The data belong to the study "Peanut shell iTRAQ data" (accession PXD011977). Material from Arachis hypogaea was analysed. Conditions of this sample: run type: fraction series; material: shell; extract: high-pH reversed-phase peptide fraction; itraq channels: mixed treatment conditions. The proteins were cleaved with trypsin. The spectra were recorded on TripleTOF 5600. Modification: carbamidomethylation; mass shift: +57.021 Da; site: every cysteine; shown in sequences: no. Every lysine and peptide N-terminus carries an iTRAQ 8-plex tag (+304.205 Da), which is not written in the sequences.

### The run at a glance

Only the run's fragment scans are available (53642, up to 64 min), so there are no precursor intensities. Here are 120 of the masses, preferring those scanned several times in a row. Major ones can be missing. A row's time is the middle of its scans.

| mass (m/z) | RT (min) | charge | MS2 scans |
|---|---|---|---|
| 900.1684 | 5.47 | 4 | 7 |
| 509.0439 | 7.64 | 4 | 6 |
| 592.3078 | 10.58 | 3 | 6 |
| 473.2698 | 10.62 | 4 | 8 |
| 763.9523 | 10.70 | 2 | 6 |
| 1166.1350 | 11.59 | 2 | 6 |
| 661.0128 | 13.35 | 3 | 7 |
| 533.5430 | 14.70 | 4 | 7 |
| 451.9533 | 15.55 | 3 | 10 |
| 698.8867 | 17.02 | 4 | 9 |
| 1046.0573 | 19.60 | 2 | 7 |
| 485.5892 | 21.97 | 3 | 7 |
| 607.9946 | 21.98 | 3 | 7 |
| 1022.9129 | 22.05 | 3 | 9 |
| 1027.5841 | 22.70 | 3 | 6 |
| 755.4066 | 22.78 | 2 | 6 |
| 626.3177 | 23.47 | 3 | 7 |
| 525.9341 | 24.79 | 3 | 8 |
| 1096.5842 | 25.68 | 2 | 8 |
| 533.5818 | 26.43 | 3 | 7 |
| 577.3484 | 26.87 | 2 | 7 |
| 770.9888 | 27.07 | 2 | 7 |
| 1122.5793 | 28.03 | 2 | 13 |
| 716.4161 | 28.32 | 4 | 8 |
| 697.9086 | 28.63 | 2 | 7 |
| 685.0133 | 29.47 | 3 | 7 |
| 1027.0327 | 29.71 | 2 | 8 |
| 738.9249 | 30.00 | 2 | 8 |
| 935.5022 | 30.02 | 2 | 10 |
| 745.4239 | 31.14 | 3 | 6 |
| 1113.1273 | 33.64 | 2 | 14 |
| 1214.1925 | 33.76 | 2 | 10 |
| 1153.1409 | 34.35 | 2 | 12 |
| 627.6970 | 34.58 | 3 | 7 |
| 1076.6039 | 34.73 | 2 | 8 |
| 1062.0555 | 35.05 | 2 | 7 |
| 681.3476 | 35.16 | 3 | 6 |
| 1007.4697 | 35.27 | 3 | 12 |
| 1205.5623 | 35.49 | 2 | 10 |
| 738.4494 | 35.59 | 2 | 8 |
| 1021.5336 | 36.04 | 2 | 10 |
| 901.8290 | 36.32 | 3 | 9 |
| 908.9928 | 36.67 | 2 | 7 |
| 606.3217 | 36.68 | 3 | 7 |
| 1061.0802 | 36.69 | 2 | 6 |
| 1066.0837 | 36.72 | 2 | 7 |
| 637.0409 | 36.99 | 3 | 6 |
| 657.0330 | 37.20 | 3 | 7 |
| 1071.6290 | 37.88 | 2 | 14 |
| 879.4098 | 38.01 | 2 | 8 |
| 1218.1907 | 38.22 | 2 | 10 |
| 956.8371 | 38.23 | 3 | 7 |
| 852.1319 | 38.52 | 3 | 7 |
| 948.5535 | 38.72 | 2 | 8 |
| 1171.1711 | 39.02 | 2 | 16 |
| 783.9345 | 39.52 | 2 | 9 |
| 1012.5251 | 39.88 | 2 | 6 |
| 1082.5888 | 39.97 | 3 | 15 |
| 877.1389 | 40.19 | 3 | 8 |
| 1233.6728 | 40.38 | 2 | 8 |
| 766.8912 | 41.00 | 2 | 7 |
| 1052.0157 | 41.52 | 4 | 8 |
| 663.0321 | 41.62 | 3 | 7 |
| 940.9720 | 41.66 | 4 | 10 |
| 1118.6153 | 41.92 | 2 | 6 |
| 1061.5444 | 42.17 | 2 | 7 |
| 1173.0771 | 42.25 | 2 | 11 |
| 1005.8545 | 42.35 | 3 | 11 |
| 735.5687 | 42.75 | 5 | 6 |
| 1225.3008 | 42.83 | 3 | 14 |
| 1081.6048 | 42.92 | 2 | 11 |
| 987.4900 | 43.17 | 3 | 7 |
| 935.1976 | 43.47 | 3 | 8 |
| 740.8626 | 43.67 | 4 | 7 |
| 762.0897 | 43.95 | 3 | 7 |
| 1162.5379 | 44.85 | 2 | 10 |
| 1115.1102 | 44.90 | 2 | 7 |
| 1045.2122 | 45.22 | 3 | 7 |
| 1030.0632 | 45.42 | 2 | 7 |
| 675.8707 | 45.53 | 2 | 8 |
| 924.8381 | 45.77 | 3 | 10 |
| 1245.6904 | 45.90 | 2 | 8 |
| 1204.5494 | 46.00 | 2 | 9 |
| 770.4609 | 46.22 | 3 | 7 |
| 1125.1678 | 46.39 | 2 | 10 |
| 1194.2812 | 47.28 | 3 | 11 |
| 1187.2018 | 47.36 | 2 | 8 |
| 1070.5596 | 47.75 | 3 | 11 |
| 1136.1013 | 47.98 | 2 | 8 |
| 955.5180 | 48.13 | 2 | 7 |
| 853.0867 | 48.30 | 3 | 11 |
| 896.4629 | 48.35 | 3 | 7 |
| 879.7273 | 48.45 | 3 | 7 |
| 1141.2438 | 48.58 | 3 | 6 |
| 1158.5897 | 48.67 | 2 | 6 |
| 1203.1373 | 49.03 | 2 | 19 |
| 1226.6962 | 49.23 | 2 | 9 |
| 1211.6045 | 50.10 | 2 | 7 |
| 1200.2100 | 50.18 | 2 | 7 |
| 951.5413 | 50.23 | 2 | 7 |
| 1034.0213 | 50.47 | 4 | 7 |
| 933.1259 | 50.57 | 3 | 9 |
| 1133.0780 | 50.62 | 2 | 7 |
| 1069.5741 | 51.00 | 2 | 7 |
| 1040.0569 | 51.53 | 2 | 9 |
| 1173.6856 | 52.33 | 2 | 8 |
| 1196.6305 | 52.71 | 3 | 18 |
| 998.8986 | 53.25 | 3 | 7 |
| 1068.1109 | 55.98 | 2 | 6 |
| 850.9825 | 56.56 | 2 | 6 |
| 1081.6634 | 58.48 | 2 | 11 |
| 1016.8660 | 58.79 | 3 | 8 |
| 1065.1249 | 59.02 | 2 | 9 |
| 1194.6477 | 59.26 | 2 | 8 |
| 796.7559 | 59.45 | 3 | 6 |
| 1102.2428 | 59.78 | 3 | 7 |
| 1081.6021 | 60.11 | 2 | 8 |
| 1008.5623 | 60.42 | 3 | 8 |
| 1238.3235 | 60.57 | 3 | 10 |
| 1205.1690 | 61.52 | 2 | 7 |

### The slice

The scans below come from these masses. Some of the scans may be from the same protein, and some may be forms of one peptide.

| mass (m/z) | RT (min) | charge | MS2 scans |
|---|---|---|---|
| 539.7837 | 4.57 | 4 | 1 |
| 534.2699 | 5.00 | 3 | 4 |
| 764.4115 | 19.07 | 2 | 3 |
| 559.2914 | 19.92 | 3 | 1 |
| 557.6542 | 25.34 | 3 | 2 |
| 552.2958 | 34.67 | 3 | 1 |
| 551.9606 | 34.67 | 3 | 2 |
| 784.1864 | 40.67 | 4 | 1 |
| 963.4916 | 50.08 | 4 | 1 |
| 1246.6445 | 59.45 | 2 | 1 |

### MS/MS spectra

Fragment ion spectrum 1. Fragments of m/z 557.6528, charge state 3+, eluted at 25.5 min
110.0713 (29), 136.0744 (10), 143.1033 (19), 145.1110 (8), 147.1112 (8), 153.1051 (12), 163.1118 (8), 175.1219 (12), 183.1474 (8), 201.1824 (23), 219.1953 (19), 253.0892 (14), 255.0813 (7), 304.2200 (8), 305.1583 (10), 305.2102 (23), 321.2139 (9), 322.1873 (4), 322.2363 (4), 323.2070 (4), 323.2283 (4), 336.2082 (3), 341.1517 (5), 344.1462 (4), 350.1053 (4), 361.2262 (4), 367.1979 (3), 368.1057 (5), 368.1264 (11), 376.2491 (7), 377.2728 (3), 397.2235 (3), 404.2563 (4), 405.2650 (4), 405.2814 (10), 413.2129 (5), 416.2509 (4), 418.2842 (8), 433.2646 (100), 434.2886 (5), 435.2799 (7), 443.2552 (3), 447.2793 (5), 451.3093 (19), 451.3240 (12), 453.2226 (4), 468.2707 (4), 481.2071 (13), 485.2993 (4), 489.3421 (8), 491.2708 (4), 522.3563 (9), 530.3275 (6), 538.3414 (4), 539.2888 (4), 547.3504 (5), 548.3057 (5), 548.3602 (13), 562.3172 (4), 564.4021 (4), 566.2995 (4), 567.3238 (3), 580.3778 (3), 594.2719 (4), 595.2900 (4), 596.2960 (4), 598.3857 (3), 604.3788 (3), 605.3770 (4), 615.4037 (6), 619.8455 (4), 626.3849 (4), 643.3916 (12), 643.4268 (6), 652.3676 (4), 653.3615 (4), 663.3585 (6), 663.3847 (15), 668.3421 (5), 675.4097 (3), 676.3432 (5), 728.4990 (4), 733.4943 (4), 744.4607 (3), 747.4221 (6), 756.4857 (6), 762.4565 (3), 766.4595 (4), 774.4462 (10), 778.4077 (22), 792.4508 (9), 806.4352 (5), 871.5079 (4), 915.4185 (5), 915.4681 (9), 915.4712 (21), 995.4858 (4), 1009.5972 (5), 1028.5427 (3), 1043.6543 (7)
Suggested sequence: QPLIHDDLLFR (confidence 0.99)
From: DUF6817 domain-containing protein (Ahy_A02g005025, A0A445E5H2)
Assigned peaks: 110.07 -> imm. H, 175.12 -> y1, 305.16 -> y2-NH3, 305.21 -> intact tag, 322.19 -> y2, 344.15 -> int DDL, 405.28 -> a1, 433.26 -> b1, 435.28 -> y3, 447.28 -> b5 2+, 481.21 -> int IHDD, 530.33 -> b2, 548.36 -> y4, 562.32 -> b7 2+, 615.40 -> a3, 619.85 -> y10 2+, 626.38 -> b3-NH3, 663.38 -> y5, 728.50 -> a4, 756.49 -> b4, 778.41 -> y6, 915.47 -> y7, 1028.54 -> y8

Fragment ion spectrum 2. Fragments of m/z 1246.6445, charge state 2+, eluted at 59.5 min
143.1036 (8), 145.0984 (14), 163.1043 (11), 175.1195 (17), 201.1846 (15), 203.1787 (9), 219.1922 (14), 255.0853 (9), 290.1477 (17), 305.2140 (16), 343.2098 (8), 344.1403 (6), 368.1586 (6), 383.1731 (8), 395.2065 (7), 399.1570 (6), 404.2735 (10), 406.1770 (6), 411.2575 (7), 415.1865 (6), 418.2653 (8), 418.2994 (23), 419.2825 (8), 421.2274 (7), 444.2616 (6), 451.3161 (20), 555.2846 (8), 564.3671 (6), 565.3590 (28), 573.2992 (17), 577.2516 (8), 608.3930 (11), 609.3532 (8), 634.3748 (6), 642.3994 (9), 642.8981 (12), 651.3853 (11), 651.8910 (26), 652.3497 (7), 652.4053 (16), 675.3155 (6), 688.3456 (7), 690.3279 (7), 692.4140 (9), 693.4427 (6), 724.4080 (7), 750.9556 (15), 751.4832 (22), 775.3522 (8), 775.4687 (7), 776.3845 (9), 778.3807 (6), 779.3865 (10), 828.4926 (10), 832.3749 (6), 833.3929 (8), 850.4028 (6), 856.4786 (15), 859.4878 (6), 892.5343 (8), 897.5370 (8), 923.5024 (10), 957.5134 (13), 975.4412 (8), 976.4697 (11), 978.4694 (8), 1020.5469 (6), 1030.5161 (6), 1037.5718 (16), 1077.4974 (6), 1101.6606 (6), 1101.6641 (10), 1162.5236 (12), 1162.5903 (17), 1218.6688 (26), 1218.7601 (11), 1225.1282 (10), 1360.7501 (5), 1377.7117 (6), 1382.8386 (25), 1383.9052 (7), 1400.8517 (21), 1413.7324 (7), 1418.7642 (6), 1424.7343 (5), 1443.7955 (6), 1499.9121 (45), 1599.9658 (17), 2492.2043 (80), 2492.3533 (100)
Suggested sequence: IFSGFTPEFLAQAFQVDDR (confidence 0.90)
From: Cupin type-1 domain-containing protein (Ahy_B06g081740, A0A444YLX0)
Assigned peaks: 175.12 -> y1, 290.15 -> y2, 305.21 -> intact tag, 418.30 -> b1, 565.36 -> b2, 652.41 -> b3, 779.39 -> y6, 828.49 -> a5, 833.39 -> y7-NH3, 850.40 -> y7, 856.48 -> b5, 978.47 -> y8, 1162.59 -> y10, 1443.80 -> b10

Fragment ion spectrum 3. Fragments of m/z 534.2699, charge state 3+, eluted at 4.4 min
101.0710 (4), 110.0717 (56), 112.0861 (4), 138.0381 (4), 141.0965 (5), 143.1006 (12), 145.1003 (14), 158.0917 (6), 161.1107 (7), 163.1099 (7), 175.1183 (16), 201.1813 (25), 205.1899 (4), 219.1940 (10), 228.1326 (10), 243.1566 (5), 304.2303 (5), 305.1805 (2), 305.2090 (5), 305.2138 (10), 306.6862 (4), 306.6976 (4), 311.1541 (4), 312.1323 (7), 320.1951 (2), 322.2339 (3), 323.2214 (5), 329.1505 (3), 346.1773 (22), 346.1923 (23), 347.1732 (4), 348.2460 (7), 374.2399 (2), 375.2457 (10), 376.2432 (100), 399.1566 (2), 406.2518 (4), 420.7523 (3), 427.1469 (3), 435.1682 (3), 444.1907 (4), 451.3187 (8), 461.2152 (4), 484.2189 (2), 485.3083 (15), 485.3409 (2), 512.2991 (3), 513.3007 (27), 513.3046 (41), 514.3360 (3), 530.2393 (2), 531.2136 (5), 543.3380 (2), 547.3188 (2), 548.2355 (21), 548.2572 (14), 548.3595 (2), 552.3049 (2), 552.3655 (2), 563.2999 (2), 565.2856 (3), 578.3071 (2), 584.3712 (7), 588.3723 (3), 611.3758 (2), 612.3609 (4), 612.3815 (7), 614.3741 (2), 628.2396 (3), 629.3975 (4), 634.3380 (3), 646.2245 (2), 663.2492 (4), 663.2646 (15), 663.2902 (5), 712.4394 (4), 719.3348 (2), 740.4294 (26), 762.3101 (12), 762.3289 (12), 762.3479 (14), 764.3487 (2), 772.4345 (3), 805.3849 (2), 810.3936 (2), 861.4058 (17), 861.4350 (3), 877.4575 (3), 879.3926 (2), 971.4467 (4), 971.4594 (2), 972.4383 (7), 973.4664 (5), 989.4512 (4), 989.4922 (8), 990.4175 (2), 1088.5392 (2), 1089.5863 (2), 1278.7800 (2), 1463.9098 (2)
Suggested sequence: AHVQVVDSNGDR (confidence 0.99)
From: Cupin type-1 domain-containing protein (Ahy_B06g081740, A0A444YLX0)
Assigned peaks: 101.07 -> imm. Q, 110.07 -> imm. H, 112.09 -> imm. R-NH3, 158.09 -> y1-NH3, 175.12 -> y1, 228.13 -> int VQ, 305.21 -> intact tag, 306.70 -> b3 2+, 329.15 -> y3-H2O, 347.17 -> y3, 348.25 -> a1, 376.24 -> b1, 444.19 -> y4-NH3, 461.22 -> y4, 485.31 -> a2, 513.30 -> b2, 530.24 -> y5-H2O, 531.21 -> y5-NH3, 548.24 -> y5, 584.37 -> a3, 612.38 -> b3, 663.26 -> y6, 712.44 -> a4, 740.43 -> b4, 762.33 -> y7, 861.41 -> y8, 971.46 -> y9-H2O, 972.44 -> y9-NH3, 989.45 -> y9, 1088.54 -> y10

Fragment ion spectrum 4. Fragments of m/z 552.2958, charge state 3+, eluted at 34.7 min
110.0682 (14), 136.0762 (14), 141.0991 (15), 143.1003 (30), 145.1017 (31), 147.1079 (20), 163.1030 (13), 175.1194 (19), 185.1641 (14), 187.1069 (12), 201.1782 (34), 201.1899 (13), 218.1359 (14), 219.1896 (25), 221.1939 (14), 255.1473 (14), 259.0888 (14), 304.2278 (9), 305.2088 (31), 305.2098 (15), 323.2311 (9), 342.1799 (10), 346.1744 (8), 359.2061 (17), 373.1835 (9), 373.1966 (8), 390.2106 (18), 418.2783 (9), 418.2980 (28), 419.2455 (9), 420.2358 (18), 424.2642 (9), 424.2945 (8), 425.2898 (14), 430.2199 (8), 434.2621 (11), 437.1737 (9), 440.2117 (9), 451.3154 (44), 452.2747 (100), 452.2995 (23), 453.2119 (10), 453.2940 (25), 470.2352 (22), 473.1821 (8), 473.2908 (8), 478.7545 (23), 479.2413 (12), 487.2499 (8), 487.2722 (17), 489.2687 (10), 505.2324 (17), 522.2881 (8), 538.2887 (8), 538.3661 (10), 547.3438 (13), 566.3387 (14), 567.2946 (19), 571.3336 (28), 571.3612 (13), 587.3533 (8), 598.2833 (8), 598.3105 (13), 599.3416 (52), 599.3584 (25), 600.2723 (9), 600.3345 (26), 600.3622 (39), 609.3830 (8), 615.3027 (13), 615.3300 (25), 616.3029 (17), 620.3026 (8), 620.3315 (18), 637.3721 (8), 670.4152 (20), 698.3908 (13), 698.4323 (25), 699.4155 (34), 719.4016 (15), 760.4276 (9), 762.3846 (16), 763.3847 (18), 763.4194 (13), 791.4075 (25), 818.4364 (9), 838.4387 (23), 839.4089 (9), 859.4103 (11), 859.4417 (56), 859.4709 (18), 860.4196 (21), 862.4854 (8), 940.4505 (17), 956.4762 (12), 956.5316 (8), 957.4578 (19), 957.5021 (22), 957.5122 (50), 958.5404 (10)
Suggested sequence: FFVPPFQQSPR isolated at M+1 (confidence 0.80) or anything else (confidence 0.20)
From: a variant or close relative of Cupin type-1 domain-containing protein (Ahy_B06g081740, A0A444YLX0), if the peptide is right
Assigned peaks: 175.12 -> y1, 255.15 -> y2-NH3, 305.21 -> intact tag, 342.18 -> y3-NH3, 359.21 -> y3, 373.18 -> y6-NH3 2+, 424.29 -> a1, 430.22 -> y7 2+, 452.27 -> b1, 470.24 -> y4-NH3, 478.75 -> y8 2+, 571.36 -> a2, 598.28 -> y5-NH3, 599.34 -> b2, 615.33 -> y5, 670.42 -> a3, 762.38 -> y6, 763.38 -> y6 iso1, 859.44 -> y7, 956.48 -> y8

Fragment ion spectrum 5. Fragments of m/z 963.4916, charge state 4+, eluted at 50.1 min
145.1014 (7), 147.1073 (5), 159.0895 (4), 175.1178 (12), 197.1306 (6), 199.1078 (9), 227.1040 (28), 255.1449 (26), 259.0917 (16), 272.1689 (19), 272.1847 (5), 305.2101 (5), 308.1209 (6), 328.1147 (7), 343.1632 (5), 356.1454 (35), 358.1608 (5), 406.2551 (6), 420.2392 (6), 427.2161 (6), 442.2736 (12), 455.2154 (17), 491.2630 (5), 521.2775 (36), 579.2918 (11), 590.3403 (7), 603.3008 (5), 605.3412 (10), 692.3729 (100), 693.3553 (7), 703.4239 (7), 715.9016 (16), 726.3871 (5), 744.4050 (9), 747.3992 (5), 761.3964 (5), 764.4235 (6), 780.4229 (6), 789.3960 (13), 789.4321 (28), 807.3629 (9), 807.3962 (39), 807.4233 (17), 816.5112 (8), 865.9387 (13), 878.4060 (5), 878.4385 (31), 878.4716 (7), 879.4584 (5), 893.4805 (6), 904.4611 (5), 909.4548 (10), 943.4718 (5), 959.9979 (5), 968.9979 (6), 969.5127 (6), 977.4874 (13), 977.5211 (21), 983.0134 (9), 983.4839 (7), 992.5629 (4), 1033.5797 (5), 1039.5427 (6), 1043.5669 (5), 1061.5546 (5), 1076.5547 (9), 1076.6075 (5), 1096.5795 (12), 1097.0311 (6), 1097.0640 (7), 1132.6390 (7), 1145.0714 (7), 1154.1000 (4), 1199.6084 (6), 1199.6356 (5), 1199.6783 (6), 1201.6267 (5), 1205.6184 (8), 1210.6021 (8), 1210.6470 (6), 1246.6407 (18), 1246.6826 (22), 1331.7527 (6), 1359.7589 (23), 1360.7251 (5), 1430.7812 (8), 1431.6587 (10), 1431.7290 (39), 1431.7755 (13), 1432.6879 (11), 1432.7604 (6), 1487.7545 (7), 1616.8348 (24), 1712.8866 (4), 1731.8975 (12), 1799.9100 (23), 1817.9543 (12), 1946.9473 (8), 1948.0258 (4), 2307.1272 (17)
Suggested sequence: TDSRPSIANLAGENSFIDNLPEEVVAN[+0.9840]SYGLPR (confidence 0.98)
From: Cupin type-1 domain-containing protein (Ahy_B06g081740, A0A444YLX0)
Assigned peaks: 175.12 -> y1, 199.11 -> int PE-CO, 227.10 -> int PE, 255.14 -> y2-NH3, 259.09 -> int EE, 272.17 -> y2, 305.21 -> intact tag, 308.12 -> int SYG, 343.16 -> int IDN, 356.15 -> int PEE, 358.16 -> int EEV, 406.26 -> b1, 442.27 -> y4, 455.22 -> int PEEV, 521.28 -> b2, 603.30 -> y11 2+, 605.34 -> y5, 692.37 -> y6, 715.90 -> b11 2+, 744.41 -> b12 2+, 747.40 -> b4-NH3, 764.42 -> b4, 789.40 -> y7-H2O, 807.40 -> y7, 865.94 -> b14 2+, 878.44 -> y8, 909.45 -> b15 2+, 977.52 -> y9, 983.01 -> b16 2+, 1039.54 -> b17 2+, 1043.57 -> b7-H2O, 1076.55 -> y10, 1097.06 -> b18 2+, 1132.64 -> b8, 1145.07 -> b19-H2O 2+, 1154.10 -> b19 2+, 1201.63 -> b20-H2O 2+, 1205.62 -> y11, 1210.60 -> b20 2+, 1246.68 -> b9, 1331.75 -> a10, 1359.76 -> b10, 1430.78 -> b11, 1431.73 -> y13, 1431.78 -> b11 iso1, 1616.83 -> b13, 1712.89 -> b14-H2O, 1799.91 -> b15-H2O, 1817.95 -> b15, 2307.13 -> b19

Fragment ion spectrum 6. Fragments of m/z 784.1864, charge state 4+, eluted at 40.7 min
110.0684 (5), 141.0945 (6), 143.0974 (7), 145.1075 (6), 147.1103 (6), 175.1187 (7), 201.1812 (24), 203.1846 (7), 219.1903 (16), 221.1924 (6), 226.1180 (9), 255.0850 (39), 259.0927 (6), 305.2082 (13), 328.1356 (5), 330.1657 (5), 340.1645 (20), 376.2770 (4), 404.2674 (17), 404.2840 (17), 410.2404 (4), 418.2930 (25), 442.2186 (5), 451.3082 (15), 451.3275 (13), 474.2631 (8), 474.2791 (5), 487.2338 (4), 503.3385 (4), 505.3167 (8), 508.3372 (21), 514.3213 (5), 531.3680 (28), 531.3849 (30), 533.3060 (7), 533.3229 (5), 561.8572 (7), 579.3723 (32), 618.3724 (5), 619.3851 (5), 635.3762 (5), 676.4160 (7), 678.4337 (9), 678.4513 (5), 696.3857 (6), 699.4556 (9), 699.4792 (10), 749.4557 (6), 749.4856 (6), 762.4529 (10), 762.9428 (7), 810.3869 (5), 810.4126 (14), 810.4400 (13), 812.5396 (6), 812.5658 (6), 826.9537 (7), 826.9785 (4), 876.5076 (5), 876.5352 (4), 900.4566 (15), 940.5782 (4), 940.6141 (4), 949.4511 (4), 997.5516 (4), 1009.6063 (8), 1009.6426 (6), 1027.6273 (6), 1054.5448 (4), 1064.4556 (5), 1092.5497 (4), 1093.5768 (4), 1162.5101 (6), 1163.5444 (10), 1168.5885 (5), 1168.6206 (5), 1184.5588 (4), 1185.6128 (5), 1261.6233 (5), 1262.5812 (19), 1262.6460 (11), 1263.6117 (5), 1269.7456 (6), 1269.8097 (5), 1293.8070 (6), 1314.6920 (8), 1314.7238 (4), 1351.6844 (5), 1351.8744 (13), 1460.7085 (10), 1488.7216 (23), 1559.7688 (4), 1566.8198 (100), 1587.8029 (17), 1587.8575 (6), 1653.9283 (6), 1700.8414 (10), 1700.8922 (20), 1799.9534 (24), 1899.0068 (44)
Suggested sequence: VFDEELQEGHVLVVPQNFAVAGK (confidence 0.99)
From: Cupin type-1 domain-containing protein (Ahy_B06g081740, A0A444YLX0)
Assigned peaks: 110.07 -> imm. H, 340.16 -> int PQN, 404.28 -> b1, 487.23 -> int PQNF, 508.34 -> y2, 579.37 -> y3, 678.45 -> y4, 749.49 -> y5, 1351.68 -> b9, 1488.72 -> b10, 1587.80 -> b11, 1700.89 -> b12, 1799.95 -> b13, 1899.01 -> b14

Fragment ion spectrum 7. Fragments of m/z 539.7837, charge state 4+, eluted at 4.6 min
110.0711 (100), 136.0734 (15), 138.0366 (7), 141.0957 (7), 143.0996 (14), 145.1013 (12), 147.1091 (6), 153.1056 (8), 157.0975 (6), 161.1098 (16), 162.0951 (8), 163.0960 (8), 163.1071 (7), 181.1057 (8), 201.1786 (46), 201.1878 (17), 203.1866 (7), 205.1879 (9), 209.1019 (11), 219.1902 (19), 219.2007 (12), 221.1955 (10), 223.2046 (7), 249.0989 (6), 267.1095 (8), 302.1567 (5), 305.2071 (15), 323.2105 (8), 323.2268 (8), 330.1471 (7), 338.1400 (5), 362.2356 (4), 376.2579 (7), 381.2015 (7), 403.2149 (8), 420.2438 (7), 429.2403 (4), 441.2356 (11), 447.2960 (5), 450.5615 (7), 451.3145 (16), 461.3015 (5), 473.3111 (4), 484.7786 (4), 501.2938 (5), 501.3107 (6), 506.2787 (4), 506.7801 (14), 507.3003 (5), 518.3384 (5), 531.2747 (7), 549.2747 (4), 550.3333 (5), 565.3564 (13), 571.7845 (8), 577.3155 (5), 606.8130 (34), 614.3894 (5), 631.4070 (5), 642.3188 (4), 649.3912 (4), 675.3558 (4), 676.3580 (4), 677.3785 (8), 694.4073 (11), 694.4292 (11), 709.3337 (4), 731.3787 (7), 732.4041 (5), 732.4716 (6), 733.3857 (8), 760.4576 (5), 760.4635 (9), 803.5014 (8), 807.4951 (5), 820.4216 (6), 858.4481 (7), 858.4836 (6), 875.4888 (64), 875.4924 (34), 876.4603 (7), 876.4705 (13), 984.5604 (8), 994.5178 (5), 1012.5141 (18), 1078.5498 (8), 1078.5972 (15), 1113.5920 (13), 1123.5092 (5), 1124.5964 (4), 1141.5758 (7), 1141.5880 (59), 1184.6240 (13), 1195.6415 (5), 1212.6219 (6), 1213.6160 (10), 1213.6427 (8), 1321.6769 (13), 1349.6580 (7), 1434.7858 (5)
Suggested sequence: GRLEDHEAHLENK (confidence 0.99)
From: Thioredoxin-like protein Clot (Ahy_A07g036163, A0A444Y1T0)
Assigned peaks: 110.07 -> imm. H, 362.24 -> b1, 381.20 -> b7 3+, 429.24 -> b5-H2O 2+, 450.56 -> b9 3+, 451.31 -> y1, 501.31 -> b2-NH3, 506.78 -> b6 2+, 518.34 -> b2, 531.27 -> b11 3+, 565.36 -> y2, 606.81 -> b8 2+, 614.39 -> b3-NH3, 631.41 -> b3, 675.36 -> b9 2+, 677.38 -> y3-NH3, 694.41 -> y3, 732.47 -> a4, 760.46 -> b4, 807.50 -> y4, 858.45 -> b5-NH3, 875.49 -> b5, 994.52 -> b6-H2O, 1113.59 -> a7, 1141.59 -> b7, 1212.62 -> b8

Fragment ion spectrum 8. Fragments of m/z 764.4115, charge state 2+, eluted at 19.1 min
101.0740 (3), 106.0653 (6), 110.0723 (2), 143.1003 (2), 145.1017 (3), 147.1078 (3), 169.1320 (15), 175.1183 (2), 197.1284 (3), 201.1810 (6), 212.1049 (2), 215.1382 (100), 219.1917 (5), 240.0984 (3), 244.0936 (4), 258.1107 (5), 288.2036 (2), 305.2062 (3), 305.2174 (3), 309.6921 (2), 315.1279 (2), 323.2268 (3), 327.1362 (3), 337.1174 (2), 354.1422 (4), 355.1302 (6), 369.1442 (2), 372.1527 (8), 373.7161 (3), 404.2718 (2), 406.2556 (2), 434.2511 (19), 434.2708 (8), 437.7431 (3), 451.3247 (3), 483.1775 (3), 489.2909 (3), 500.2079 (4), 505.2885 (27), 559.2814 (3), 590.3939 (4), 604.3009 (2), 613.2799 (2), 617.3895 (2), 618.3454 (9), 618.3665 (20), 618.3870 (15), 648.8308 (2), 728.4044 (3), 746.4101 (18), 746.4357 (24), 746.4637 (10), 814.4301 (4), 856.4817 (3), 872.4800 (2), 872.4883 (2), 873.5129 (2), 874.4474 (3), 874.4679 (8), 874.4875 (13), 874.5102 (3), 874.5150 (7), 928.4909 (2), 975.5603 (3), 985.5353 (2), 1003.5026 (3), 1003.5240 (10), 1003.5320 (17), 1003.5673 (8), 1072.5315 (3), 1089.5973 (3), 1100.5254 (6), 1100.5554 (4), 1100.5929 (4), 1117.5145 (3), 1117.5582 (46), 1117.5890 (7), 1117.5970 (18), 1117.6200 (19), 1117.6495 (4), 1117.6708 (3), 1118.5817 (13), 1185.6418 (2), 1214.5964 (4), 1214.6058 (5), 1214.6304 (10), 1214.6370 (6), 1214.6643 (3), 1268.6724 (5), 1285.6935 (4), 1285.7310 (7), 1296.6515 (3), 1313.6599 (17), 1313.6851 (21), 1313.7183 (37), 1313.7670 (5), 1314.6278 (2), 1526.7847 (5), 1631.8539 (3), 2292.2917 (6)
Suggested sequence: EALQQENPVPV (confidence 0.99)
From: NAD(P)-binding domain-containing protein (Ahy_B03g061681, A0A444ZRI4)
Assigned peaks: 197.13 -> y2-H2O, 215.14 -> y2, 406.26 -> a1, 434.25 -> b1, 500.21 -> int QQEN, 505.29 -> b2, 618.37 -> b3, 746.44 -> b4, 856.48 -> b5-H2O, 874.49 -> b5, 985.54 -> b6-H2O, 1003.53 -> b6, 1100.56 -> b7-NH3, 1117.59 -> b7, 1214.63 -> b8, 1285.69 -> a9, 1296.65 -> b9-NH3, 1313.69 -> b9

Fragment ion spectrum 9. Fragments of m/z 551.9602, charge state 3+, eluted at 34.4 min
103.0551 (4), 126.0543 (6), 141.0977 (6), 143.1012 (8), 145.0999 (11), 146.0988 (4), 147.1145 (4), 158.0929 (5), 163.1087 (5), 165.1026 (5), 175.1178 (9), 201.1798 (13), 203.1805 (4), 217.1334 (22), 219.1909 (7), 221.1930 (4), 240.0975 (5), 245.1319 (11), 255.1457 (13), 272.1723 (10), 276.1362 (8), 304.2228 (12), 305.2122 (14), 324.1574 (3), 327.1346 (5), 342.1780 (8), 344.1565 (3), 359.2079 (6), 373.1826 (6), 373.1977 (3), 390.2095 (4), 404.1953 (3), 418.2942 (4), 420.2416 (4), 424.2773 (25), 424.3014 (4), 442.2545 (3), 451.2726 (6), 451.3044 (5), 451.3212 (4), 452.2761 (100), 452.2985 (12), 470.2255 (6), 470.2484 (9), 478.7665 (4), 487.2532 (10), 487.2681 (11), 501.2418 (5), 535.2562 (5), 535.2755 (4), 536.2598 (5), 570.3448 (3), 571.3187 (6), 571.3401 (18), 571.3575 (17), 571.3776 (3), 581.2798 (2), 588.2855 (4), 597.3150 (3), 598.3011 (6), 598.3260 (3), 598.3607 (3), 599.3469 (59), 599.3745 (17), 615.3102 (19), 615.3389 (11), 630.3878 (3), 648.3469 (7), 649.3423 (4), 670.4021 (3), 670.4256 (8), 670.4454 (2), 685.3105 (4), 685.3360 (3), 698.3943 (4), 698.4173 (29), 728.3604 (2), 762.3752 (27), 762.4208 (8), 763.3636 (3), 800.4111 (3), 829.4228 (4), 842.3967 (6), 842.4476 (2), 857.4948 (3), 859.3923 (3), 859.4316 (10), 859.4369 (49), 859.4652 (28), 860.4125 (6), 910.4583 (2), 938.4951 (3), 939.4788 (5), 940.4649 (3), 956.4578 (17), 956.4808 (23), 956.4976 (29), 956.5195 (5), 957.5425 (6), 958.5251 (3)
Suggested sequence: FFVPPFQQSPR (confidence 0.99)
From: a variant or close relative of Cupin type-1 domain-containing protein (Ahy_B06g081740, A0A444YLX0)
Assigned peaks: 158.09 -> y1-NH3, 175.12 -> y1, 255.15 -> y2-NH3, 272.17 -> y2, 305.21 -> intact tag, 342.18 -> y3-NH3, 344.16 -> int QQS, 359.21 -> y3, 373.18 -> y6-NH3 2+, 452.28 -> b1, 487.27 -> y4, 501.24 -> int PFQQ, 571.36 -> a2, 597.32 -> y5-H2O, 598.30 -> y5-NH3, 599.35 -> b2, 615.31 -> y5, 670.43 -> a3, 698.42 -> b3, 762.38 -> y6, 859.44 -> y7, 938.50 -> y8-H2O, 939.48 -> y8-NH3, 956.50 -> y8

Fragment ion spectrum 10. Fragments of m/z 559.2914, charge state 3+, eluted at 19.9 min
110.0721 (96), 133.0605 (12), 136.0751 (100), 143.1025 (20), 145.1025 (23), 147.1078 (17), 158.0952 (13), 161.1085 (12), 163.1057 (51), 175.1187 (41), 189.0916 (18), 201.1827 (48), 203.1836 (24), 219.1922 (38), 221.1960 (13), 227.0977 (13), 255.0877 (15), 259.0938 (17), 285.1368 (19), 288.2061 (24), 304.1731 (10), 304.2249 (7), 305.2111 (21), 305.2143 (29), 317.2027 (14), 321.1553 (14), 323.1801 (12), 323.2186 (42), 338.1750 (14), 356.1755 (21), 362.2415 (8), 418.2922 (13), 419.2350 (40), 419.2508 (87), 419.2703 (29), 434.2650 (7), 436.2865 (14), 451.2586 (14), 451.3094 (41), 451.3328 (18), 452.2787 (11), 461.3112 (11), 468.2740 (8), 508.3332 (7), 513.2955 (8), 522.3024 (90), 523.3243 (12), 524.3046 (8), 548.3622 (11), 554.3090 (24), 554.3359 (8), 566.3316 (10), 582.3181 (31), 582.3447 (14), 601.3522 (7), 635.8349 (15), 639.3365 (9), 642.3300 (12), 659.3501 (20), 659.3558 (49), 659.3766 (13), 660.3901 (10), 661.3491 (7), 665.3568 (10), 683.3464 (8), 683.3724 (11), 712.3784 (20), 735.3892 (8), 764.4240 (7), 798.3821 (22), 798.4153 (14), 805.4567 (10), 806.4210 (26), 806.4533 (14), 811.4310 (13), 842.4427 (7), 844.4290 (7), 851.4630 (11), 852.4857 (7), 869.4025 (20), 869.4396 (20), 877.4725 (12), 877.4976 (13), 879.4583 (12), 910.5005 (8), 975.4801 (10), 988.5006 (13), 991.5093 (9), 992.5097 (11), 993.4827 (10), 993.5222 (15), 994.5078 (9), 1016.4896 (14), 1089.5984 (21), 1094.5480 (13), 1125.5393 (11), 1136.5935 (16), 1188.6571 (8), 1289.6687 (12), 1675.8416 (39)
Suggested sequence: NYTN[+0.9840]AFHALYR isolated at M+1 (confidence 0.85) or anything else (confidence 0.15)
From: Mitochondrial dicarboxylate/tricarboxylate transporter DTC (Ahy_B10g106520, A0A444XBQ4)
Assigned peaks: 110.07 -> imm. H, 136.08 -> imm. Y, 158.10 -> y1-NH3, 175.12 -> y1, 305.21 -> intact tag, 321.16 -> y2-NH3, 419.25 -> b1, 451.26 -> y3, 522.30 -> y4, 582.32 -> b2, 642.33 -> y5-NH3, 659.36 -> y5, 665.36 -> b3-H2O, 683.37 -> b3, 798.38 -> b4, 806.42 -> y6, 869.44 -> b5, 877.47 -> y7, 975.48 -> y8-NH3, 988.50 -> a6, 992.51 -> y8, 1016.49 -> b6

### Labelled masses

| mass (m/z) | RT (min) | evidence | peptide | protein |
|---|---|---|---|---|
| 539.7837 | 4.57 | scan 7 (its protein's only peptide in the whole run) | GRLEDHEAHLENK | Thioredoxin-like protein Clot (A0A444Y1T0) (rests on one peptide) |
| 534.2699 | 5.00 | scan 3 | AHVQVVDSNGDR | Cupin type-1 domain-containing protein (A0A444YLX0) |
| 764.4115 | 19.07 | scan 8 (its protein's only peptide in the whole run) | EALQQENPVPV | NAD(P)-binding domain-containing protein (A0A444ZRI4) (rests on one peptide) |
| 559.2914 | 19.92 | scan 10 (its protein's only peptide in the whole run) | NYTN[+0.9840]AFHALYR isolated at M+1 | Mitochondrial dicarboxylate/tricarboxylate transporter DTC (A0A444XBQ4) (rests on one peptide) |
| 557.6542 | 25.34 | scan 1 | QPLIHDDLLFR | DUF6817 domain-containing protein (A0A445E5H2) |
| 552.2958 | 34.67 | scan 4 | FFVPPFQQSPR isolated at M+1 (uncertain) | a variant or close relative of Cupin type-1 domain-containing protein (A0A444YLX0), if the peptide is right |
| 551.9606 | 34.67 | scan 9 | FFVPPFQQSPR | a variant or close relative of Cupin type-1 domain-containing protein (A0A444YLX0) |
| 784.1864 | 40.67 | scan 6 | VFDEELQEGHVLVVPQNFAVAGK | Cupin type-1 domain-containing protein (A0A444YLX0) |
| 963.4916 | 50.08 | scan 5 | TDSRPSIANLAGENSFIDNLPEEVVAN[+0.9840]SYGLPR | Cupin type-1 domain-containing protein (A0A444YLX0) |
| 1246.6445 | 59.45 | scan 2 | IFSGFTPEFLAQAFQVDDR | Cupin type-1 domain-containing protein (A0A444YLX0) |

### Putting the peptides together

- Scans 2, 3, 5, 6 and 9: 5 peptides of Cupin type-1 domain-containing protein (Ahy_B06g081740, A0A444YLX0) or of its close relatives. Scan 4 may belong here too.